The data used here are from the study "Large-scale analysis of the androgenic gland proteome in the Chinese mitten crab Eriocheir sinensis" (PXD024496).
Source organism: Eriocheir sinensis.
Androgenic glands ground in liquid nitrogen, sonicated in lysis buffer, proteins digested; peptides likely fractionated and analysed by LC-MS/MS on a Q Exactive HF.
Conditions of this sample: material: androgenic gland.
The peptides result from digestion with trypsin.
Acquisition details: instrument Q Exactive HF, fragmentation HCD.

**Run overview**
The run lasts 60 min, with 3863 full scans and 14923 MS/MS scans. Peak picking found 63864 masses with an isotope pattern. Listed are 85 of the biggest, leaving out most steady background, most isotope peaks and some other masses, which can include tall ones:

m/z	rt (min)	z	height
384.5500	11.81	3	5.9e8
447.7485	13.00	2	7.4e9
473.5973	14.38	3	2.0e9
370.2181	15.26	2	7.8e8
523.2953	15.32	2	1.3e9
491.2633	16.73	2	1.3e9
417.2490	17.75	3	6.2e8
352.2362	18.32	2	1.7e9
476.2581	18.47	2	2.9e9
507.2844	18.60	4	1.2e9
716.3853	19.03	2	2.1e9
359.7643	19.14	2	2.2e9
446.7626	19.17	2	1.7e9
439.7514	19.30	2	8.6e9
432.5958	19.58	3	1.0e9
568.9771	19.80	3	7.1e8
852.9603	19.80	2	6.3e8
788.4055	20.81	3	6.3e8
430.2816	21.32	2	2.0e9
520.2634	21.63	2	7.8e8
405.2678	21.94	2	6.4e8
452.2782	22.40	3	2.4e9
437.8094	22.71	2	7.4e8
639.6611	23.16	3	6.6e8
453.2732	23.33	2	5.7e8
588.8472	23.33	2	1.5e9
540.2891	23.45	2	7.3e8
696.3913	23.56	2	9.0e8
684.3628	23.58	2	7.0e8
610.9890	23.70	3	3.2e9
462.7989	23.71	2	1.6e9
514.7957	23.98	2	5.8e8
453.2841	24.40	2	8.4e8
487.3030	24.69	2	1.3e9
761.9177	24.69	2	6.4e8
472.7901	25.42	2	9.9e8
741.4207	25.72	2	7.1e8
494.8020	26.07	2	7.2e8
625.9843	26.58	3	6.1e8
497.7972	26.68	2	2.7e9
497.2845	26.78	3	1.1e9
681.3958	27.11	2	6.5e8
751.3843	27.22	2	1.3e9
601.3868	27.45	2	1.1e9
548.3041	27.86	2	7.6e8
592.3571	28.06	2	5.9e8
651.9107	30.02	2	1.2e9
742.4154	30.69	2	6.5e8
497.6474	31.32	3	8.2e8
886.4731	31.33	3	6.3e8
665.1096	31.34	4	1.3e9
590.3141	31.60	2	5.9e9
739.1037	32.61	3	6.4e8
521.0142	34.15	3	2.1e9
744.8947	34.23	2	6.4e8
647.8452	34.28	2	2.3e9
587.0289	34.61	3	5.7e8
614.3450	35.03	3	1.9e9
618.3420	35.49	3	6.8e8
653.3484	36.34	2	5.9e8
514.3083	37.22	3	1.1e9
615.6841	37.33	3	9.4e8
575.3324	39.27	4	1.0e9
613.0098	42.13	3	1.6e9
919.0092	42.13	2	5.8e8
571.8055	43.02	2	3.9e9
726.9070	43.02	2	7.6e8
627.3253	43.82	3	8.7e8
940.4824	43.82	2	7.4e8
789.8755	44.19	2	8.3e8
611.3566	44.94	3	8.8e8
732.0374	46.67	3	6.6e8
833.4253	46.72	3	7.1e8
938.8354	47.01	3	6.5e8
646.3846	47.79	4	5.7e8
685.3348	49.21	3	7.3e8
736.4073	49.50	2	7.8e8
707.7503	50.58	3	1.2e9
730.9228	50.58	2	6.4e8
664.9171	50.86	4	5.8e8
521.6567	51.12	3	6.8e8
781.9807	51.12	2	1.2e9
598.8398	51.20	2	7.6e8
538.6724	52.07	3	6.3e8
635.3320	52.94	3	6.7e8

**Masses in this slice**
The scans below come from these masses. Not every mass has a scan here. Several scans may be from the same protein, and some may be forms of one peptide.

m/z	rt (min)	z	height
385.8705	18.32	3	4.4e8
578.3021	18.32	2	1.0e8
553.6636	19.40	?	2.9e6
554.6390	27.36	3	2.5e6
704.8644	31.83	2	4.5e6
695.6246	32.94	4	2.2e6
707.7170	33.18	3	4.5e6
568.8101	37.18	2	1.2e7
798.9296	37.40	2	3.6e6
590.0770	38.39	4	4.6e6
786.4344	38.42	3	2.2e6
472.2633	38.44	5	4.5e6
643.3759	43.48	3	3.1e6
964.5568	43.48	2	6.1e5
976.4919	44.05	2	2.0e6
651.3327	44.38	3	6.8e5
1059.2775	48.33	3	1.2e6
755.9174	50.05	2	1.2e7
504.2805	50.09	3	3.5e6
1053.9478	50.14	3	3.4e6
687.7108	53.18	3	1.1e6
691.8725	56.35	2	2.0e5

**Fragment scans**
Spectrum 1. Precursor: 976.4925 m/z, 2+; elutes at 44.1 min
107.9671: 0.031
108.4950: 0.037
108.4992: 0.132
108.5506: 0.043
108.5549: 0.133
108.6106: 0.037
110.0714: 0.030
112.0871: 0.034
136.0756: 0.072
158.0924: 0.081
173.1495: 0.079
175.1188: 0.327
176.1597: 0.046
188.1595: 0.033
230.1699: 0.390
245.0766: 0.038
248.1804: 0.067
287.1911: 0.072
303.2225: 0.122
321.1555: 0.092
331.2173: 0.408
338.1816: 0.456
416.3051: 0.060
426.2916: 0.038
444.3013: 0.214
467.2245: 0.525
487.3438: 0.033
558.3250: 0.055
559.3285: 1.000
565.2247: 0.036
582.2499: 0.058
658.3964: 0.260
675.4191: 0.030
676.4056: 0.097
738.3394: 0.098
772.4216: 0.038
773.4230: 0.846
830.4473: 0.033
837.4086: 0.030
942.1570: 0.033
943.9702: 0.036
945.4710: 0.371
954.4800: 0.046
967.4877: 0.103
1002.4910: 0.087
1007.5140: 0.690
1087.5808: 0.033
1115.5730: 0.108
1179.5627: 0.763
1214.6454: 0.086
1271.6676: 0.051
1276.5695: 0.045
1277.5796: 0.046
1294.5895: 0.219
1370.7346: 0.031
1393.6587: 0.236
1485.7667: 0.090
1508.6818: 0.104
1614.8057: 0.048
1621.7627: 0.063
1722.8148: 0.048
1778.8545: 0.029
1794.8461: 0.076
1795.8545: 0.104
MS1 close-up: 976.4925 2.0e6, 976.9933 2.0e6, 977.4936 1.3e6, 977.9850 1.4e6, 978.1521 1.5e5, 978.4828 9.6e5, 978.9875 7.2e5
Possible sequences:
- [TMT6plex]-TIDVN[Deamidated]GDGLVGVDEYR (99%)
From: a variant or close relative of Sarcoplasmic calcium-binding protein variant b (SCPb, A0A0B5JGW7, Eriocheir sinensis)
Peak assignments: 112.0871: imm(R-NH3) | 136.0756: imm(Y) | 158.0924: y1-NH3+ | 175.1188: y1+ | 230.1699: tag ion | 245.0766: int. DE | 303.2225: a1+ | 321.1555: y2-NH3+ | 331.2173: b1+ | 338.1816: y2+ | 416.3051: a2+ | 426.2916: b2-H2O+ | 444.3013: b2+ | 467.2245: y3+ | 559.3285: b3+ | 565.2247: y4-NH3+ | 582.2499: y4+ | 658.3964: b4+ | 738.3394: y6+ | 773.4230: b5+ | 830.4473: b6+ | 837.4086: y7+ | 945.4710: b7+ | 967.4877: precursor-H2O++ | 1002.4910: b8+ | 1007.5140: y9+ | 1087.5808: a9+ | 1115.5730: b9+ | 1179.5627: y11+ | 1214.6454: b10+ | 1271.6676: b11+ | 1276.5695: y12-H2O+ | 1277.5796: y12-H2O+ isotope | 1294.5895: y12+ | 1370.7346: b12+ | 1393.6587: y13+ | 1485.7667: b13+ | 1508.6818: y14+ | 1614.8057: b14+ | 1621.7627: y15+

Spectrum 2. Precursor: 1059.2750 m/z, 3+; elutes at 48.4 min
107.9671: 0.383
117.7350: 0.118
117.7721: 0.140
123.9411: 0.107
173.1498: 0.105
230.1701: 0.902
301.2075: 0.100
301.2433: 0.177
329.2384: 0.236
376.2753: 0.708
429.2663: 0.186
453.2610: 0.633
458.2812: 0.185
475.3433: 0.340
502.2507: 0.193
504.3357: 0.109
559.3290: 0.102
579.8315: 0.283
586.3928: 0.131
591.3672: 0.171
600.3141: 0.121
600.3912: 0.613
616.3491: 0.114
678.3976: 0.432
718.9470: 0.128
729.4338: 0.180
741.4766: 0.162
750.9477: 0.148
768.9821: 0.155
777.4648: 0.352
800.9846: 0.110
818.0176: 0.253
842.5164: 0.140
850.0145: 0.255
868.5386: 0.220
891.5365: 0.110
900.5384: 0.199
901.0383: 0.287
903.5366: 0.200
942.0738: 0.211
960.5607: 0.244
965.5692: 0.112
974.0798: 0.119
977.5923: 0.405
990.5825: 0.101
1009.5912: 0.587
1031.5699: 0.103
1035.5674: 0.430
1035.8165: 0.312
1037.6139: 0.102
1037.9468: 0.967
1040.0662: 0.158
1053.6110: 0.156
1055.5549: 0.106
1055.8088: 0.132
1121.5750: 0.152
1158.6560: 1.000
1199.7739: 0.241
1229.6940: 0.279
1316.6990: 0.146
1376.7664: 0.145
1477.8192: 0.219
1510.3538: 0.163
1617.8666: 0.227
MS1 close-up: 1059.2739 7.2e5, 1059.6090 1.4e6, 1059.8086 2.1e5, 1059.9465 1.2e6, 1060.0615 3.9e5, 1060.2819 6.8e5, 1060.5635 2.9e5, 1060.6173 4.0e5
Possible sequences:
- [TMT6plex]-VETGILK[TMT6plex]PGM[Oxidation]VVTFAPTGPTTEVK[TMT6plex] (70%)
Peak assignments: 230.1701: tag ion | 301.2433: a1+ | 329.2384: b1+ | 376.2753: y1+ | 458.2812: b2+ | 475.3433: y2+ | 559.3290: b3+ | 579.8315: y9++ | 600.3912: b7++ | 616.3491: b4+ | 729.4338: b5+ | 750.9477: b10++ | 842.5164: b6+ | 850.0145: b12++ | 891.5365: b13-H2O++ | 900.5384: b13++ | 901.0383: b13++ isotope | 903.5366: y6+ | 960.5607: y7+ | 974.0798: b14++ | 1009.5912: b15++ | 1037.9468: precursor-CH4SO+++ | 1053.6110: precursor-NH3+++ | 1158.6560: y9+ | 1199.7739: b7+ | 1229.6940: y10+ | 1376.7664: y11+ | 1477.8192: y12+

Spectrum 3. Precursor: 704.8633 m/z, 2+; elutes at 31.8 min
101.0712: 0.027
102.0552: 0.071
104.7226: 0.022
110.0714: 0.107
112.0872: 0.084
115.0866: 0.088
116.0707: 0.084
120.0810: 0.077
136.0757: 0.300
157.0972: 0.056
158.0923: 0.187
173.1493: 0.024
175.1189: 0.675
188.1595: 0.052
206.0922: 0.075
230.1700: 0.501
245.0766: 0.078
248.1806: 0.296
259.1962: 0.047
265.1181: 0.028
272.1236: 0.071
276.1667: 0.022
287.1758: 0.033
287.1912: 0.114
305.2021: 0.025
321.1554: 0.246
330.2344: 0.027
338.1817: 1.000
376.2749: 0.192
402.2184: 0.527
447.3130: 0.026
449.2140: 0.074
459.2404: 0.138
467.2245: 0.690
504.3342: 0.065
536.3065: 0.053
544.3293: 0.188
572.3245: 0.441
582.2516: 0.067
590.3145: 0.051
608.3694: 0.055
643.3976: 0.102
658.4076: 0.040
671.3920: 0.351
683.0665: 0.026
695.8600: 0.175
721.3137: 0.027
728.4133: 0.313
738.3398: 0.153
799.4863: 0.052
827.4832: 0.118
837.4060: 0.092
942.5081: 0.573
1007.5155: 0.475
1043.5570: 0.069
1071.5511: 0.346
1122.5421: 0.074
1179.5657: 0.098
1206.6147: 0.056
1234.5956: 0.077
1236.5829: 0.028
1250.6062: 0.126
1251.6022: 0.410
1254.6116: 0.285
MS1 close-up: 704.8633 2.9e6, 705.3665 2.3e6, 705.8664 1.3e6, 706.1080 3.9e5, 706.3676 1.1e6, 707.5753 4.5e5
Against scan 1, this peptide measures about 543.26 Da lighter. Recurring here: scan 1's y1+, y2+, y3+, y4+, y6+, y7+ and y9+. Shifted by that mass: scan 1's b6+ to 287.1912 (b1+ here), b7+ to 402.2184 (b2+ here), b8+ to 459.2404 (b3+ here), b9+ to 572.3245 (b4+ here), b10+ to 671.3920 (b5+ here).
Possible sequences:
- [TMT6plex]-GDGLVGVDEYR (99%)
From: Sarcoplasmic calcium-binding protein variant b (SCPb, A0A0B5JGW7, Eriocheir sinensis)
Peak assignments: 102.0552: imm(E) | 112.0872: imm(R-NH3) | 136.0757: imm(Y) | 157.0972: int. VG | 158.0923: y1-NH3+ | 175.1189: y1+ | 230.1700: tag ion | 245.0766: int. DE | 259.1962: a1+ | 272.1236: int. GVD | 287.1912: b1+ | 321.1554: y2-NH3+ | 338.1817: y2+ | 402.2184: b2+ | 449.2140: y3-H2O+ | 459.2404: b3+ | 467.2245: y3+ | 544.3293: a4+ | 572.3245: b4+ | 582.2516: y4+ | 643.3976: a5+ | 671.3920: b5+ | 695.8600: precursor-H2O++ | 721.3137: y6-NH3+ | 728.4133: b6+ | 738.3398: y6+ | 799.4863: a7+ | 827.4832: b7+ | 837.4060: y7+ | 942.5081: b8+ | 1007.5155: y9+ | 1043.5570: a9+ | 1071.5511: b9+ | 1122.5421: y10+

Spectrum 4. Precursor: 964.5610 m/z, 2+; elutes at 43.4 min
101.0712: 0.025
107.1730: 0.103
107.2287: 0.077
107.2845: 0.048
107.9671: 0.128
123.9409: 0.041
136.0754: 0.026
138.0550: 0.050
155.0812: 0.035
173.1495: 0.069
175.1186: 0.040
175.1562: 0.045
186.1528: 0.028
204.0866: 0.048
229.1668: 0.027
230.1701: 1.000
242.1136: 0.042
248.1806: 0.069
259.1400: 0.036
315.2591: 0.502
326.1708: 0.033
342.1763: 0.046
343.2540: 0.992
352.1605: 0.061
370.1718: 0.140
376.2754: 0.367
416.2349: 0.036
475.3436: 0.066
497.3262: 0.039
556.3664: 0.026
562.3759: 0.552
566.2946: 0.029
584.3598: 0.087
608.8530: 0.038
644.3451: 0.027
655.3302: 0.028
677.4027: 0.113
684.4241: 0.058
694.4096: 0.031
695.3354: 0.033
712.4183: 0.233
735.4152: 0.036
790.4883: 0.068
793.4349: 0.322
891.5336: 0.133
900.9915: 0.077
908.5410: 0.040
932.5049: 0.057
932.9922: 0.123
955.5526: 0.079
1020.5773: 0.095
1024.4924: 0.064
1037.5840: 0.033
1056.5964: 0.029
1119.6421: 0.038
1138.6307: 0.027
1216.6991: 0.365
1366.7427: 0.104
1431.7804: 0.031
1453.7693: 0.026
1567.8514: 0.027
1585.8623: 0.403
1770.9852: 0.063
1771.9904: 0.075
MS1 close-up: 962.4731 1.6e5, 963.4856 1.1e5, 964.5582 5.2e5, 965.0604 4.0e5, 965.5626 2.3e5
Possible sequences:
- [TMT6plex]-LPGSQPVETLDSVK[TMT6plex] (99%)
From: E1 ubiquitin-activating enzyme (M9NPG8, Eriocheir sinensis)
Peak assignments: 101.0712: imm(Q) | 155.0812: int. PG | 230.1701: tag ion | 242.1136: int. PGS | 315.2591: a1+ | 326.1708: int. PVE | 343.2540: b1+ | 370.1718: int. PGSQ | 376.2754: y1+ | 475.3436: y2+ | 497.3262: b3+ | 556.3664: a4+ | 562.3759: y3+ | 566.2946: int. PGSQPV | 584.3598: b4+ | 608.8530: y9++ | 655.3302: int. PVETLD | 677.4027: y4+ | 684.4241: a5+ | 694.4096: b5-H2O+ | 712.4183: b5+ | 790.4883: y5+ | 793.4349: y13++ | 891.5336: y6+ | 908.5410: b7+ | 955.5526: precursor-H2O++ | 1020.5773: y7+ | 1037.5840: b8+ | 1119.6421: y8+ | 1138.6307: b9+ | 1216.6991: y9+ | 1366.7427: b11+ | 1431.7804: y11+ | 1453.7693: b12+ | 1567.8514: y13-H2O+ | 1585.8623: y13+

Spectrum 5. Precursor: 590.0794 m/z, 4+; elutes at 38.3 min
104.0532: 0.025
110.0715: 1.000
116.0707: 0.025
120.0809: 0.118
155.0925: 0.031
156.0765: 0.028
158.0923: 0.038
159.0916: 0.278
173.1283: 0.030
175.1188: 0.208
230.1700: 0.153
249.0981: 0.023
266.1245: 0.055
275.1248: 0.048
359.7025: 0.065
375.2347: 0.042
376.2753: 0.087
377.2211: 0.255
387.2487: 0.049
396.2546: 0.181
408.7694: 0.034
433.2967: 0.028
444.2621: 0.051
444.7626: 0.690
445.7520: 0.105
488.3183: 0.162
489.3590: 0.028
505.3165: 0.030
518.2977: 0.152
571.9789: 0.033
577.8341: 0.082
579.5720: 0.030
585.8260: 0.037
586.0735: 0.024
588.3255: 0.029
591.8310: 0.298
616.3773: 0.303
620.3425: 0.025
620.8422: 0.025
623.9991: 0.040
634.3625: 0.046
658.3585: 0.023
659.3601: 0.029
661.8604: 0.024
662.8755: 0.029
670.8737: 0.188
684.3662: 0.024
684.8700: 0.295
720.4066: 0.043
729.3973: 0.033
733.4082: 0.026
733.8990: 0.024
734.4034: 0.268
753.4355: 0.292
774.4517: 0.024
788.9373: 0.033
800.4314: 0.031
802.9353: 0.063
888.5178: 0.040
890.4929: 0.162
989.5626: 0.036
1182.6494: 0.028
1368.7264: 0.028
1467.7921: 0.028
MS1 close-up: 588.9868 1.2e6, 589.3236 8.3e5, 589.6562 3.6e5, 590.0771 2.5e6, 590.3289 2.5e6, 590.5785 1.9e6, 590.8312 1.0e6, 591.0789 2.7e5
Possible sequences:
- [TMT6plex]-K[TMT6plex]GEN[Deamidated]FFWVHHQLTVR (99%)
From: Hemocyanin subunit 6 (K4EJG5, Eriocheir sinensis)
Peak assignments: 110.0715: imm(H) | 120.0809: imm(F) | 158.0923: y1-NH3+ | 159.0916: imm(W) | 175.1188: y1+ | 230.1700: tag ion | 266.1245: int. HQ | 275.1248: int. HH | 375.2347: y3+ | 377.2211: y6++ | 387.2487: b3++ | 444.7626: b4++ | 445.7520: y7++ | 488.3183: y4+ | 518.2977: b5++ | 585.8260: precursor-NH3++++ | 586.0735: precursor-NH3++++ isotope | 588.3255: y9++ | 591.8310: b6++ | 616.3773: y5+ | 623.9991: b11+++ | 661.8604: y10++ | 684.8700: b7++ | 734.4034: b8++ | 753.4355: y6+ | 802.9353: b9++ | 888.5178: b4+ | 890.4929: y7+ | 989.5626: y8+ | 1182.6494: b6+ | 1368.7264: b7+ | 1467.7921: b8+

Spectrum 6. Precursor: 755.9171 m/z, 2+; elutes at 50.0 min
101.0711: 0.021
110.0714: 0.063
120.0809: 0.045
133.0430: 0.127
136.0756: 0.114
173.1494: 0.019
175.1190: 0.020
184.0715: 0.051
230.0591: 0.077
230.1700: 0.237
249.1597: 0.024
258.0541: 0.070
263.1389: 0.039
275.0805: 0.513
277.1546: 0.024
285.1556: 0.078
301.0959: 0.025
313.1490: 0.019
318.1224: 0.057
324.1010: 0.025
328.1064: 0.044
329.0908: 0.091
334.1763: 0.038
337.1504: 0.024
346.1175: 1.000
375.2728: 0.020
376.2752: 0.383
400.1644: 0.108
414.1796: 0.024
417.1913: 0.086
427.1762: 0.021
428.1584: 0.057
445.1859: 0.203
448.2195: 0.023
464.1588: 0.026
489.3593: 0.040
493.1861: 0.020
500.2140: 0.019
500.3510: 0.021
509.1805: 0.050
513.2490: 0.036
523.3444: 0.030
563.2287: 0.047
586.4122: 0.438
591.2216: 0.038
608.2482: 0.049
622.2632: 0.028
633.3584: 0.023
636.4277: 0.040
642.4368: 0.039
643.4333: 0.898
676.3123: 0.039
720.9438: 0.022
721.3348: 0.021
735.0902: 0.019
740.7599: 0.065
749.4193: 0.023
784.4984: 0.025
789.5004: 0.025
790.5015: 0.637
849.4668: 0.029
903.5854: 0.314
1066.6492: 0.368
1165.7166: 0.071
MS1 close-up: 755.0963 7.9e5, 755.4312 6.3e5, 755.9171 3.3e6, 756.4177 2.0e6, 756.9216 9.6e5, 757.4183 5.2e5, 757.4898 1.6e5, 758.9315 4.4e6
Possible sequences:
- C[Carbamidomethyl]NAVYLFGPLK[TMT6plex] (99%)
From: Sarcoplasmic calcium-binding protein variant b (SCPb, A0A0B5JGW7, Eriocheir sinensis)
Peak assignments: 120.0809: imm(F) | 133.0430: a1+ | 136.0756: imm(Y) | 230.1700: tag ion | 249.1597: int. YL-CO | 258.0541: b2-NH3+ | 263.1389: int. VY | 275.0805: b2+ | 277.1546: int. YL | 285.1556: int. NAV | 318.1224: a3+ | 328.1064: b3-H2O+ | 329.0908: b3-NH3+ | 334.1763: int. AVY | 346.1175: b3+ | 376.2752: y1+ | 417.1913: a4+ | 427.1762: b4-H2O+ | 428.1584: b4-NH3+ | 445.1859: b4+ | 448.2195: int. NAVY | 489.3593: y2+ | 586.4122: y3+ | 591.2216: b5-NH3+ | 608.2482: b5+ | 643.4333: y4+ | 721.3348: b6+ | 790.5015: y5+ | 903.5854: y6+ | 1066.6492: y7+ | 1165.7166: y8+

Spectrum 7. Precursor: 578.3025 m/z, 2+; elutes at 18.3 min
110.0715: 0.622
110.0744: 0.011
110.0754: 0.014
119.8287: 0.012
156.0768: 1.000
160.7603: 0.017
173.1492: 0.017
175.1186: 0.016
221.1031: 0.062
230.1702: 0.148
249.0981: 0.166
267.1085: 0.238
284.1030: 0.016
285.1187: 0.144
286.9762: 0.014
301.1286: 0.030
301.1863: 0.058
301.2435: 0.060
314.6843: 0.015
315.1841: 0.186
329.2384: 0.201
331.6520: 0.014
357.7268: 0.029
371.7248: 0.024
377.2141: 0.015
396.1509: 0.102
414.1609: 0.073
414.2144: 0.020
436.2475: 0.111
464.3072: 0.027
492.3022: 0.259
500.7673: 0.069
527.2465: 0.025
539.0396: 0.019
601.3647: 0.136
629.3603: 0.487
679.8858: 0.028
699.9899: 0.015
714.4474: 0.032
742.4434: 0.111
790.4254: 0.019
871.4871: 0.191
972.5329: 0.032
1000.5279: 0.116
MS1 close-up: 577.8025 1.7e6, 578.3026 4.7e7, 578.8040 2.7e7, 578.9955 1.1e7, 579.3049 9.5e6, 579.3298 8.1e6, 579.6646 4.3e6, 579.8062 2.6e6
Possible sequences:
- [TMT6plex]-VYHIEEH (99%)
From: Hemocyanin subunit 6 (K4EJG5, Eriocheir sinensis)
Peak assignments: 110.0715: imm(H) | 156.0768: y1+ | 230.1702: tag ion | 267.1085: y2-H2O+ | 285.1187: y2+ | 301.1286: int. YH | 301.2435: a1+ | 329.2384: b1+ | 371.7248: b4++ | 396.1509: y3-H2O+ | 414.1609: y3+ | 414.2144: int. YHI | 436.2475: b5++ | 464.3072: a2+ | 492.3022: b2+ | 500.7673: b6++ | 527.2465: y4+ | 601.3647: a3+ | 629.3603: b3+ | 714.4474: a4+ | 742.4434: b4+ | 871.4871: b5+ | 972.5329: a6+ | 1000.5279: b6+

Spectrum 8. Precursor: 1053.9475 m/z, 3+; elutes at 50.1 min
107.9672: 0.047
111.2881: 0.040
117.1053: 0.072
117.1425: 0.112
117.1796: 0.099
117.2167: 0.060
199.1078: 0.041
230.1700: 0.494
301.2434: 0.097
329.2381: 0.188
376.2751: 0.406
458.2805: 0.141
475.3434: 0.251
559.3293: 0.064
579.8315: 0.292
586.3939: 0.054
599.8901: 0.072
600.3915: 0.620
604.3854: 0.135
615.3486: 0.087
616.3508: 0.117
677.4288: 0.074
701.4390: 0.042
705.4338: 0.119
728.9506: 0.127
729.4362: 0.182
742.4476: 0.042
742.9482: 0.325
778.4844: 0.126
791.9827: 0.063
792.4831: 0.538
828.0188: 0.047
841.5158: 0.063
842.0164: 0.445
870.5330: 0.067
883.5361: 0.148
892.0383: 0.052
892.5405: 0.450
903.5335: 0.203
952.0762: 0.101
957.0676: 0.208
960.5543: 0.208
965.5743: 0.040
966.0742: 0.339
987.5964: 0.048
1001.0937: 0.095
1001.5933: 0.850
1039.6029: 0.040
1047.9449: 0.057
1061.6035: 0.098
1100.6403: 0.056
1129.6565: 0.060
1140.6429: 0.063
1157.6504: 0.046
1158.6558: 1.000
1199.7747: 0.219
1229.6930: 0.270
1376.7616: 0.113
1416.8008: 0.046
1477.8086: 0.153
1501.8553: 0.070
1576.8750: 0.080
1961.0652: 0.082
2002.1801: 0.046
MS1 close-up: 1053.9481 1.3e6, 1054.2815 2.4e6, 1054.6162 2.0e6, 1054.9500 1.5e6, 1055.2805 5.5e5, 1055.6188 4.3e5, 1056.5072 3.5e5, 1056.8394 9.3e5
Possible sequences:
- [TMT6plex]-VETGILK[TMT6plex]PGMVVTFAPTGPTTEVK[TMT6plex] (75%)
Peak assignments: 199.1078: int. PT | 230.1700: tag ion | 301.2434: a1+ | 329.2381: b1+ | 376.2751: y1+ | 458.2805: b2+ | 475.3434: y2+ | 559.3293: b3+ | 579.8315: y9++ | 600.3915: b7++ | 604.3854: y3+ | 615.3486: y10++ | 616.3508: b4+ | 677.4288: b9++ | 701.4390: a5+ | 705.4338: y4+ | 729.4362: b5+ | 742.9482: b10++ | 792.4831: b11++ | 842.0164: b12++ | 883.5361: b13-H2O++ | 892.5405: b13++ | 903.5335: y6+ | 957.0676: b14-H2O++ | 960.5543: y7+ | 966.0742: b14++ | 1001.5933: b15++ | 1047.9449: precursor-H2O+++ | 1061.6035: y8+ | 1100.6403: b17++ | 1140.6429: y9-H2O+ | 1158.6558: y9+ | 1199.7747: b7+ | 1229.6930: y10+ | 1376.7616: y11+ | 1477.8086: y12+ | 1576.8750: y13+ | 1961.0652: y17+ | 2002.1801: b15+

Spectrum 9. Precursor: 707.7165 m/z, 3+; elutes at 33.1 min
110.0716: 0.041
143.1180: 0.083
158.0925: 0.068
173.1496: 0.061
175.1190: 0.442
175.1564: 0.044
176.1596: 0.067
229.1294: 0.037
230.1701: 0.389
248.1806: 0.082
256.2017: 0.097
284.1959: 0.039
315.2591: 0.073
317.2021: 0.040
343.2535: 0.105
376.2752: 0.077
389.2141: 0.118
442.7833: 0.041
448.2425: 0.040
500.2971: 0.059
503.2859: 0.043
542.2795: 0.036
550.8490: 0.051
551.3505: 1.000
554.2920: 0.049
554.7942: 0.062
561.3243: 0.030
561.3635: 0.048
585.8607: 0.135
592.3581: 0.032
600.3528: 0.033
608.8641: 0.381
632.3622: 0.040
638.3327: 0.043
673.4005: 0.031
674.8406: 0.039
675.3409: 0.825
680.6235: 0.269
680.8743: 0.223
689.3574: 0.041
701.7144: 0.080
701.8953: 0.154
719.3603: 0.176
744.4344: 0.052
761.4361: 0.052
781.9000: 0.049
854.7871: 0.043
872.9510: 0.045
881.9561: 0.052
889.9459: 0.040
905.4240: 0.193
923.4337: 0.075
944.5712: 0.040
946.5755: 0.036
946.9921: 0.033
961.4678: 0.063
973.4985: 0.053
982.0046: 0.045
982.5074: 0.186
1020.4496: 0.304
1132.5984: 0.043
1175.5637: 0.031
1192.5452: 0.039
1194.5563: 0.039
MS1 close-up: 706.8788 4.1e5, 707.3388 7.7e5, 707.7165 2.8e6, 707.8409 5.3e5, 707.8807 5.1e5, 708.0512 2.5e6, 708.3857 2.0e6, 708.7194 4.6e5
Possible sequences:
- [TMT6plex]-LC[Carbamidomethyl]TDADN[Deamidated]K[TMT6plex]AGGISLAR (99%)
From: Sarcoplasmic calcium-binding protein variant b (SCPb, A0A0B5JGW7, Eriocheir sinensis)
Peak assignments: 158.0925: y1-NH3+ | 175.1190: y1+ | 229.1294: y2-NH3+ | 230.1701: tag ion | 315.2591: a1+ | 343.2535: b1+ | 503.2859: b2+ | 551.3505: y9++ | 600.3528: y10-NH3++ | 608.8641: y10++ | 673.4005: y7+ | 689.3574: b8++ | 701.7144: precursor-H2O+++ | 701.8953: y12++ | 719.3603: b4+ | 744.4344: y8+ | 781.9000: b11++ | 872.9510: b13-H2O++ | 881.9561: b13++ | 889.9459: y15++ | 905.4240: b6+ | 1020.4496: b7+

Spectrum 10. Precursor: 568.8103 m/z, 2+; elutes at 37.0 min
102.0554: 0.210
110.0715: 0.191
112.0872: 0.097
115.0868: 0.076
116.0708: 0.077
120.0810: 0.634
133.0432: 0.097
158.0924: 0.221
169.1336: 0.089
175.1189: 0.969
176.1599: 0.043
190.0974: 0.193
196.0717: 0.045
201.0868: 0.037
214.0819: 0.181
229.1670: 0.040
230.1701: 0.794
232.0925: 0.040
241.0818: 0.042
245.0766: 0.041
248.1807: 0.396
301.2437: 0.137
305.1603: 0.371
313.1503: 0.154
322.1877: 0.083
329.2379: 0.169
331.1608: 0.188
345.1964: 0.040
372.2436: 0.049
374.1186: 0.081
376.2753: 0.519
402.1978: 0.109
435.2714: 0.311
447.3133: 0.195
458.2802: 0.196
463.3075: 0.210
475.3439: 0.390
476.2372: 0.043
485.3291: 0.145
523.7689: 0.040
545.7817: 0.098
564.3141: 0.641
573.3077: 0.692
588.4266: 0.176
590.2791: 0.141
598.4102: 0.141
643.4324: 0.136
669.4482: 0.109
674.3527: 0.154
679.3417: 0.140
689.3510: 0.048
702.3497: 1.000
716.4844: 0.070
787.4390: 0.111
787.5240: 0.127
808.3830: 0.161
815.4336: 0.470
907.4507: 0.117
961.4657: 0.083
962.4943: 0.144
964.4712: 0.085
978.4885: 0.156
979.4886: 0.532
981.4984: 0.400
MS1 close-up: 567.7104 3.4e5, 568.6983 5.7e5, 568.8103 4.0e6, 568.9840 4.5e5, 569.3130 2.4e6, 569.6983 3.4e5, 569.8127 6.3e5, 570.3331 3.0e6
Possible sequences:
- [TMT6plex]-VEDEIFR (95%)
From: 5'-3' exoribonuclease 2 homolog (Xrn2, A0A2I6QAZ6, Eriocheir sinensis)
Peak assignments: 102.0554: imm(E) | 112.0872: imm(R-NH3) | 120.0810: imm(F) | 158.0924: y1-NH3+ | 175.1189: y1+ | 230.1701: tag ion | 245.0766: int. ED | 301.2437: a1+ | 305.1603: y2-NH3+ | 322.1877: y2+ | 329.2379: b1+ | 374.1186: int. EDE | 435.2714: y3+ | 458.2802: b2+ | 564.3141: y4+ | 573.3077: b3+ | 674.3527: a4+ | 679.3417: y5+ | 702.3497: b4+ | 787.4390: a5+ | 808.3830: y6+ | 815.4336: b5+ | 962.4943: b6+

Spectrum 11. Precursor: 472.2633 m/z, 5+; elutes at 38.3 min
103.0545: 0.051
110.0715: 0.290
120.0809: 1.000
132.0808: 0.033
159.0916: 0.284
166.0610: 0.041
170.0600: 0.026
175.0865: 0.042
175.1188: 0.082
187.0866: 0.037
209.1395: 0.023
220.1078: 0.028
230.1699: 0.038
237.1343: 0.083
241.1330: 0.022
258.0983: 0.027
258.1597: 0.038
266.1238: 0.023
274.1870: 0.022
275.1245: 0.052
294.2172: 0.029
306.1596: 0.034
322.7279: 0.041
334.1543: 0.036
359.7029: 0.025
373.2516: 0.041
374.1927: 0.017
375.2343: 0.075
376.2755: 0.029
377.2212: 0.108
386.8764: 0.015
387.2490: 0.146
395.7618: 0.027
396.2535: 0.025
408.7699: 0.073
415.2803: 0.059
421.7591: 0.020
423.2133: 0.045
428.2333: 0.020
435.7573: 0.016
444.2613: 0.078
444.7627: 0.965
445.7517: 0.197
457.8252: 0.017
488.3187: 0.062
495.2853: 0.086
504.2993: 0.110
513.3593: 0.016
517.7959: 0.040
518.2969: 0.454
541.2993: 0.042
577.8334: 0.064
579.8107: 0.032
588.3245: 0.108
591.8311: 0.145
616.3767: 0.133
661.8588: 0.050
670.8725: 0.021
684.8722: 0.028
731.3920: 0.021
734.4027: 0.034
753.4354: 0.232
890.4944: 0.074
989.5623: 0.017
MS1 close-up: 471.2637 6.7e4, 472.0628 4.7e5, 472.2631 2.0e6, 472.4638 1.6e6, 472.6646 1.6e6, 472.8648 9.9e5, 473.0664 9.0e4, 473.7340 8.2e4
Same neutral mass as scan 5, in a different charge state and at about the same time. The peaks in common include that scan's y5+, y6+, y6++, y7+, y7++, y8+, y9++ and y10++.
Possible sequences:
- [TMT6plex]-K[TMT6plex]GEN[Deamidated]FFWVHHQLTVR (99%)
From: Hemocyanin subunit 6 (K4EJG5, Eriocheir sinensis)
Peak assignments: 110.0715: imm(H) | 120.0809: imm(F) | 159.0916: imm(W) | 175.1188: y1+ | 209.1395: int. VH-CO | 230.1699: tag ion | 237.1343: int. VH | 266.1238: int. HQ | 274.1870: y2+ | 275.1245: int. HH | 294.2172: b1++ | 306.1596: int. FW-CO | 322.7279: b2++ | 334.1543: int. FW | 374.1927: int. VHH | 375.2343: y3+ | 377.2212: y6++ | 387.2490: b3++ | 423.2133: int. WVH | 435.7573: b4-H2O++ | 444.7627: b4++ | 445.7517: y7++ | 488.3187: y4+ | 495.2853: y8++ | 518.2969: b5++ | 579.8107: y9-NH3++ | 588.3245: y9++ | 591.8311: b6++ | 616.3767: y5+ | 661.8588: y10++ | 684.8722: b7++ | 734.4027: b8++ | 753.4354: y6+ | 890.4944: y7+ | 989.5623: y8+

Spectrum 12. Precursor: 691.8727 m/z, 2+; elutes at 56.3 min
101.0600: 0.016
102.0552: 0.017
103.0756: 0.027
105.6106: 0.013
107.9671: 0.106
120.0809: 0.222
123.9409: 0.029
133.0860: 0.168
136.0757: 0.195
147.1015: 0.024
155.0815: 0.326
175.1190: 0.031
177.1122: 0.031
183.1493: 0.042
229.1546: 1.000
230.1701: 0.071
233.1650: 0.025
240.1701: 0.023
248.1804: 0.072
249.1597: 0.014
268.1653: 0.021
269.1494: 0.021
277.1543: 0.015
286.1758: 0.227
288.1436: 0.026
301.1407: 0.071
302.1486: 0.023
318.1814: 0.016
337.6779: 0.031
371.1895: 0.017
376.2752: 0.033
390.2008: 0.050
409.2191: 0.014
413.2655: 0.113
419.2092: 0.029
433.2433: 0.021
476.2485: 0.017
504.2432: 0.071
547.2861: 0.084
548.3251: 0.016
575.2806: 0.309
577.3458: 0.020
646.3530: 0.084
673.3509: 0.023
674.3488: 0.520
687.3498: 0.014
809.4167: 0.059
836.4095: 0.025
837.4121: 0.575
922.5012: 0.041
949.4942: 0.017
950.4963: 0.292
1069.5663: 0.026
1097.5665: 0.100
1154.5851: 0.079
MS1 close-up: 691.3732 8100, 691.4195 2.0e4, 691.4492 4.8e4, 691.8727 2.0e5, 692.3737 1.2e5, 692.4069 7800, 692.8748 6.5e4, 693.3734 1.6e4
Possible sequences:
- [TMT6plex]-C[Carbamidomethyl]NAVYLFGPL (99%)
From: Sarcoplasmic calcium-binding protein variant b (SCPb, A0A0B5JGW7, Eriocheir sinensis)
Peak assignments: 120.0809: imm(F) | 136.0757: imm(Y) | 155.0815: int. GP | 229.1546: y2+ | 230.1701: tag ion | 249.1597: int. YL-CO | 268.1653: y3-H2O+ | 277.1543: int. YL | 286.1758: y3+ | 302.1486: int. FGP | 318.1814: int. LFG | 390.2008: b1+ | 433.2433: y4+ | 476.2485: a2+ | 504.2432: b2+ | 547.2861: a3+ | 575.2806: b3+ | 646.3530: a4+ | 674.3488: b4+ | 809.4167: a5+ | 837.4121: b5+ | 922.5012: a6+ | 950.4963: b6+ | 1069.5663: a7+ | 1097.5665: b7+ | 1154.5851: b8+

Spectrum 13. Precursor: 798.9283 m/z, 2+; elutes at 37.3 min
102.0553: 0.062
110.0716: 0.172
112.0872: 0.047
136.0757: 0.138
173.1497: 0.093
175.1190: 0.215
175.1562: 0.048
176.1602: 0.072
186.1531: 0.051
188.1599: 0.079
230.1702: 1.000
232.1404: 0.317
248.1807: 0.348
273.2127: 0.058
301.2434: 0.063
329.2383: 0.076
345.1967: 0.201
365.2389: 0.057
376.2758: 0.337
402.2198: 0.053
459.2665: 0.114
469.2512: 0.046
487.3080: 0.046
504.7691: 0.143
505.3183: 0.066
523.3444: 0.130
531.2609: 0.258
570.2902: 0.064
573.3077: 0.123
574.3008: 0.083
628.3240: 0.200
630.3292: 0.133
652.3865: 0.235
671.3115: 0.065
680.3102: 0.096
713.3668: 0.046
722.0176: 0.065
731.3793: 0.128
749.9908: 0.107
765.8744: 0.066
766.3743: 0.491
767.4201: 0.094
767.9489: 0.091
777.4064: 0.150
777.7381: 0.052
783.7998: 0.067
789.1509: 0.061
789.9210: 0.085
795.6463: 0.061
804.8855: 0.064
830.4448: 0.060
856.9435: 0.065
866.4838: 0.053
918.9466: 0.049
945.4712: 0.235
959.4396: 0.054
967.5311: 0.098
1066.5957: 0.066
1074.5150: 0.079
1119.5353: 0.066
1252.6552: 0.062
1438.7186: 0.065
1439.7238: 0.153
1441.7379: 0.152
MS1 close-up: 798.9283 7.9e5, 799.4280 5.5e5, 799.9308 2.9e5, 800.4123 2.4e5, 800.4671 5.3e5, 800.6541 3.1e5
Possible sequences:
- [TMT6plex]-DGEVTVDEFK[TMT6plex] (90%)
Peak assignments: 102.0553: imm(E) | 230.1702: tag ion | 345.1967: b1+ | 376.2758: y1+ | 402.2198: b2+ | 523.3444: y2+ | 531.2609: b3+ | 630.3292: b4+ | 652.3865: y3+ | 713.3668: b5-H2O+ | 731.3793: b5+ | 767.4201: y4+ | 789.9210: precursor-H2O++ | 830.4448: b6+ | 866.4838: y5+ | 945.4712: b7+ | 967.5311: y6+ | 1066.5957: y7+ | 1074.5150: b8+ | 1252.6552: y9+

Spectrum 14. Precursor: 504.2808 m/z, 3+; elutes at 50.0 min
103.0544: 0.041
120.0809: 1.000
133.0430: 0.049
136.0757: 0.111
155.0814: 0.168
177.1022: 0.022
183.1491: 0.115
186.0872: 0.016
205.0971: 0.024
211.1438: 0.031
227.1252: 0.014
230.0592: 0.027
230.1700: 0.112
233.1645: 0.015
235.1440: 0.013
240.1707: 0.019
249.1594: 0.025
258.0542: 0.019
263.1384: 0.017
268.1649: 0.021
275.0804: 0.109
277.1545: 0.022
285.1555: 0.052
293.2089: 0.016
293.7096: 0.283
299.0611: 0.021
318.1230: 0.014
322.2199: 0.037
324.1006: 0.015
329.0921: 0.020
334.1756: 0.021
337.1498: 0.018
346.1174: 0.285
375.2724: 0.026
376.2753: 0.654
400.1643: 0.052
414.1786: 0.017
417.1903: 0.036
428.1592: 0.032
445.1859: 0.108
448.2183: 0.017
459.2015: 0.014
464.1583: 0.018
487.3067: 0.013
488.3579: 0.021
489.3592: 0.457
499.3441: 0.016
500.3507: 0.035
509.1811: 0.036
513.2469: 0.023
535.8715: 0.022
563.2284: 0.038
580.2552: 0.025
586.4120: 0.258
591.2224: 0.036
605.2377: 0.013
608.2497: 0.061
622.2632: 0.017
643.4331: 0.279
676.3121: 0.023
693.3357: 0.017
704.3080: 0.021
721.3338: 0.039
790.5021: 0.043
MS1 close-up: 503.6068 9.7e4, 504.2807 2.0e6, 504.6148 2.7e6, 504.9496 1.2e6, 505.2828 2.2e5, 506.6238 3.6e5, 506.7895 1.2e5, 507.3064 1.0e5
The same neutral mass as scan 6, in a different charge state and at about the same time. The peaks in common include that scan's b4+, b5+, b6+, y1+, y2+, y3+, y4+ and y5+.
Possible sequences:
- C[Carbamidomethyl]NAVYLFGPLK[TMT6plex] (99%)
From: Sarcoplasmic calcium-binding protein variant b (SCPb, A0A0B5JGW7, Eriocheir sinensis)
Peak assignments: 120.0809: imm(F) | 133.0430: a1+ | 136.0757: imm(Y) | 155.0814: int. GP | 177.1022: int. FG-CO | 183.1491: int. PL-CO | 186.0872: int. NA | 205.0971: int. FG | 211.1438: int. PL | 230.1700: tag ion | 235.1440: int. VY-CO | 249.1594: int. YL-CO | 258.0542: b2-NH3+ | 263.1384: int. VY | 268.1649: int. GPL | 275.0804: b2+ | 277.1545: int. YL | 285.1555: int. NAV | 293.7096: y3++ | 318.1230: a3+ | 322.2199: y4++ | 329.0921: b3-NH3+ | 334.1756: int. AVY | 346.1174: b3+ | 376.2753: y1+ | 417.1903: a4+ | 428.1592: b4-NH3+ | 445.1859: b4+ | 448.2183: int. NAVY | 489.3592: y2+ | 580.2552: a5+ | 586.4120: y3+ | 591.2224: b5-NH3+ | 608.2497: b5+ | 643.4331: y4+ | 693.3357: a6+ | 704.3080: b6-NH3+ | 721.3338: b6+ | 790.5021: y5+

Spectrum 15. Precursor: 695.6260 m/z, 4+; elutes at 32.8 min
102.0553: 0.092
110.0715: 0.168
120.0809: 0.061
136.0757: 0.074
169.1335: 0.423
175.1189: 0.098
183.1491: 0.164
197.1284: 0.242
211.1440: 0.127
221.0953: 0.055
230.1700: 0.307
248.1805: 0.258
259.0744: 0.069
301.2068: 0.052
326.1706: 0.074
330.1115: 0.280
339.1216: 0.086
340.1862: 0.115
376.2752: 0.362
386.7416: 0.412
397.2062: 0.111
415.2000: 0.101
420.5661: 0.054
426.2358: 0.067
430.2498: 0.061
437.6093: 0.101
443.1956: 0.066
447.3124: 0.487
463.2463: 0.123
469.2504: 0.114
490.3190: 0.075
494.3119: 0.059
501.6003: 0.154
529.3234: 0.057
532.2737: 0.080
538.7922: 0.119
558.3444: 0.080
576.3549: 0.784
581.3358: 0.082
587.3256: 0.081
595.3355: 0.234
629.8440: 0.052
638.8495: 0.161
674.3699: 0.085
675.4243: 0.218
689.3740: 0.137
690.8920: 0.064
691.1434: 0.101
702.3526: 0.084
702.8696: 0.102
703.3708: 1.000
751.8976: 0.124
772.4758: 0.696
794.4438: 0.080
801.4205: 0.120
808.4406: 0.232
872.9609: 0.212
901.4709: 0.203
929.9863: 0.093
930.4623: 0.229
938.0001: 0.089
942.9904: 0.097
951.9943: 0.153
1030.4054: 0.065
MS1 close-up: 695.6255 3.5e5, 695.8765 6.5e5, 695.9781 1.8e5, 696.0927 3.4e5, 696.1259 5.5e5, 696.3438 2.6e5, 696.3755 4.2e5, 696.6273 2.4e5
Possible sequences: none found

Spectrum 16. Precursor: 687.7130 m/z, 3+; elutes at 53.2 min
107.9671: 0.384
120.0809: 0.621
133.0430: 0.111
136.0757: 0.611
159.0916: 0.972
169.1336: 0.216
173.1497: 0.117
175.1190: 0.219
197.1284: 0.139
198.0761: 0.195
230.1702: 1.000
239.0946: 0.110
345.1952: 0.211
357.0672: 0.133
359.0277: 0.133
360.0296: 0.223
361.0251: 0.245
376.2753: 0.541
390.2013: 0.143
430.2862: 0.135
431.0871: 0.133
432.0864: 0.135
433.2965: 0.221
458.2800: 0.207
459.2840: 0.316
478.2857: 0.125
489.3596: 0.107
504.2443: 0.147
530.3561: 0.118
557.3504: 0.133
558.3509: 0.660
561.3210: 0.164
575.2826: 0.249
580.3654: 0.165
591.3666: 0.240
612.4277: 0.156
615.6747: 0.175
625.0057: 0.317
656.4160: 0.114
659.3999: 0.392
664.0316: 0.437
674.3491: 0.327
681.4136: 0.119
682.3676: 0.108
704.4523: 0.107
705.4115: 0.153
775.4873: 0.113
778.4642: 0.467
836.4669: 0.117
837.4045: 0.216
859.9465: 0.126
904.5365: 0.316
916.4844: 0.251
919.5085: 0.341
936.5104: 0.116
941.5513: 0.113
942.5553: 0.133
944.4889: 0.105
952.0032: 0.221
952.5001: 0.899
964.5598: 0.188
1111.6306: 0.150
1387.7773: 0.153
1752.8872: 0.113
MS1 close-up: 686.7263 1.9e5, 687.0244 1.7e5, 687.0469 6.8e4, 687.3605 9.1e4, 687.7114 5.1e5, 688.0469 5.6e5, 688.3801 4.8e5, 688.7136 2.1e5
Relative to scan 12, the neutral mass is about 678.39 Da heavier. Shared peaks include scan 12's b1+, b2+, b3+, b4+ and b5+. Moved by the same mass: that scan's y3+ to 964.5598 (y7+ here), y4+ to 1111.6306 (y8+ here).
Possible sequences:
- [TMT6plex]-C[Carbamidomethyl]NAVYLFGPLK[TMT6plex]EVA with a sodium ion in place of a proton (+21.982 Da); the site is not settled (50%)
From: Sarcoplasmic calcium-binding protein variant b (SCPb, A0A0B5JGW7, Eriocheir sinensis), if the peptide is right
Peak assignments: 120.0809: imm(F) | 133.0430: imm(C(cam)) | 136.0757: imm(Y) | 230.1702: tag ion | 390.2013: b1+ | 504.2443: b2+ | 575.2826: b3+ | 674.3491: b4+ | 836.4669: y13++ | 837.4045: b5+ | 964.5598: y7+ | 1111.6306: y8+ | 1387.7773: y10+

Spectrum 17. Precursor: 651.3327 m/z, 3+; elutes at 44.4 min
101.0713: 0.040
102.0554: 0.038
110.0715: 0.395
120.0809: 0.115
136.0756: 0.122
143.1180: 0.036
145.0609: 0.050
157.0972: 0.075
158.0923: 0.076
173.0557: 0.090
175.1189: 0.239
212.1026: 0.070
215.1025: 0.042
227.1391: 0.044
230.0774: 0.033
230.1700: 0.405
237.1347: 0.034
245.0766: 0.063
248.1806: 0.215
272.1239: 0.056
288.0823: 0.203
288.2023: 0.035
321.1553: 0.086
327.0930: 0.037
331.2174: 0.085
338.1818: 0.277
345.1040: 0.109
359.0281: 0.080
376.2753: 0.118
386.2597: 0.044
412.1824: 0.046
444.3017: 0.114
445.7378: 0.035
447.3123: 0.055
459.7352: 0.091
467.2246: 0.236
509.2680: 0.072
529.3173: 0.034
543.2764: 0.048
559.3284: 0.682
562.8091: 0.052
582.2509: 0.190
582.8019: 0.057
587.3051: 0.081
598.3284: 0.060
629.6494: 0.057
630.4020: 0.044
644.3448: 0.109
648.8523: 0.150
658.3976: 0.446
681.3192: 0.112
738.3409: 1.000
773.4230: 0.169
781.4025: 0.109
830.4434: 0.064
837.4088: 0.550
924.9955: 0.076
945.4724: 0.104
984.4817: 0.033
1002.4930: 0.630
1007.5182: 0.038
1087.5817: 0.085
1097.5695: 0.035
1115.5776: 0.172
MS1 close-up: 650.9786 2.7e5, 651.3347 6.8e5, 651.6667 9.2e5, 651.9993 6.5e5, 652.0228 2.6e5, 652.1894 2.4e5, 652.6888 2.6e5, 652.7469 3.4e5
The same neutral mass as scan 1, in a different charge state and at about the same time. Shared peaks include scan 1's b9+, y1+, y2+, y3+, y4+, y6+, y7+ and y9+.
Possible sequences:
- [TMT6plex]-TIDVN[Deamidated]GDGLVGVDEYR (99%)
From: a variant or close relative of Sarcoplasmic calcium-binding protein variant b (SCPb, A0A0B5JGW7, Eriocheir sinensis)
Peak assignments: 102.0554: imm(E) | 136.0756: imm(Y) | 145.0609: int. N[Deamidated]G-CO | 157.0972: int. VG | 158.0923: y1-NH3+ | 173.0557: int. N[Deamidated]G | 175.1189: y1+ | 215.1025: int. DV | 230.0774: int. GDG | 230.1700: tag ion | 245.0766: int. DE | 272.1239: int. VN[Deamidated]G | 288.0823: int. N[Deamidated]GD | 321.1553: y2-NH3+ | 331.2174: b1+ | 338.1818: y2+ | 345.1040: int. N[Deamidated]GDG | 444.3017: b2+ | 467.2246: y3+ | 559.3284: b3+ | 582.2509: y4+ | 630.4020: a4+ | 658.3976: b4+ | 681.3192: y5+ | 738.3409: y6+ | 773.4230: b5+ | 830.4434: b6+ | 837.4088: y7+ | 945.4724: b7+ | 984.4817: b8-H2O+ | 1002.4930: b8+ | 1007.5182: y9+ | 1087.5817: a9+ | 1097.5695: b9-H2O+ | 1115.5776: b9+

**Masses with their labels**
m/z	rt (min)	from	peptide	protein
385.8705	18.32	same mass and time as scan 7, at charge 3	[TMT6plex]-VYHIEEH	Hemocyanin subunit 6 (K4EJG5)
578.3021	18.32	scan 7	[TMT6plex]-VYHIEEH	Hemocyanin subunit 6 (K4EJG5)
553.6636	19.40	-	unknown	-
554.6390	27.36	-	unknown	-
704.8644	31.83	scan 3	[TMT6plex]-GDGLVGVDEYR	SCPb
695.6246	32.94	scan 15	unknown	-
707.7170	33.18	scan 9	[TMT6plex]-LC[Carbamidomethyl]TDADN[Deamidated]K[TMT6plex]AGGISLAR	SCPb
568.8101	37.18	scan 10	[TMT6plex]-VEDEIFR	Xrn2
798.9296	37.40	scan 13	[TMT6plex]-DGEVTVDEFK[TMT6plex]	-
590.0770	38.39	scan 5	[TMT6plex]-K[TMT6plex]GEN[Deamidated]FFWVHHQLTVR	Hemocyanin subunit 6 (K4EJG5)
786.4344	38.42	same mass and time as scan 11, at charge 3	[TMT6plex]-K[TMT6plex]GEN[Deamidated]FFWVHHQLTVR	Hemocyanin subunit 6 (K4EJG5)
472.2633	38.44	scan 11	[TMT6plex]-K[TMT6plex]GEN[Deamidated]FFWVHHQLTVR	Hemocyanin subunit 6 (K4EJG5)
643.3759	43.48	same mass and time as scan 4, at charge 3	[TMT6plex]-LPGSQPVETLDSVK[TMT6plex]	E1 ubiquitin-activating enzyme (M9NPG8)
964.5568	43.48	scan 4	[TMT6plex]-LPGSQPVETLDSVK[TMT6plex]	E1 ubiquitin-activating enzyme (M9NPG8)
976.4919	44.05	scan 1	[TMT6plex]-TIDVN[Deamidated]GDGLVGVDEYR	a variant or close relative of SCPb
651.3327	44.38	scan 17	[TMT6plex]-TIDVN[Deamidated]GDGLVGVDEYR	a variant or close relative of SCPb
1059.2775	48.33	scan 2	[TMT6plex]-VETGILK[TMT6plex]PGM[Oxidation]VVTFAPTGPTTEVK[TMT6plex] (uncertain)	-
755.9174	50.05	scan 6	C[Carbamidomethyl]NAVYLFGPLK[TMT6plex]	SCPb
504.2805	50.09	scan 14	C[Carbamidomethyl]NAVYLFGPLK[TMT6plex]	SCPb
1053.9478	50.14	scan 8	[TMT6plex]-VETGILK[TMT6plex]PGMVVTFAPTGPTTEVK[TMT6plex] (uncertain)	-
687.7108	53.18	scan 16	[TMT6plex]-C[Carbamidomethyl]NAVYLFGPLK[TMT6plex]EVA with a sodium ion in place of a proton (+21.982 Da); the site is not settled (uncertain)	SCPb, if the peptide is right
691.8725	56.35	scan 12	[TMT6plex]-C[Carbamidomethyl]NAVYLFGPL	SCPb

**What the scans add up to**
- Scans 1, 3, 6, 9, 12, 14 and 17: 5 peptides of Sarcoplasmic calcium-binding protein variant b (SCPb, A0A0B5JGW7, Eriocheir sinensis) or of its close relatives. Scan 16 may belong here too.
- Scans 5, 7 and 11: 2 peptides of Hemocyanin subunit 6 (K4EJG5, Eriocheir sinensis). These scans cover residues 251-265 and 682-688 of its 688 residues.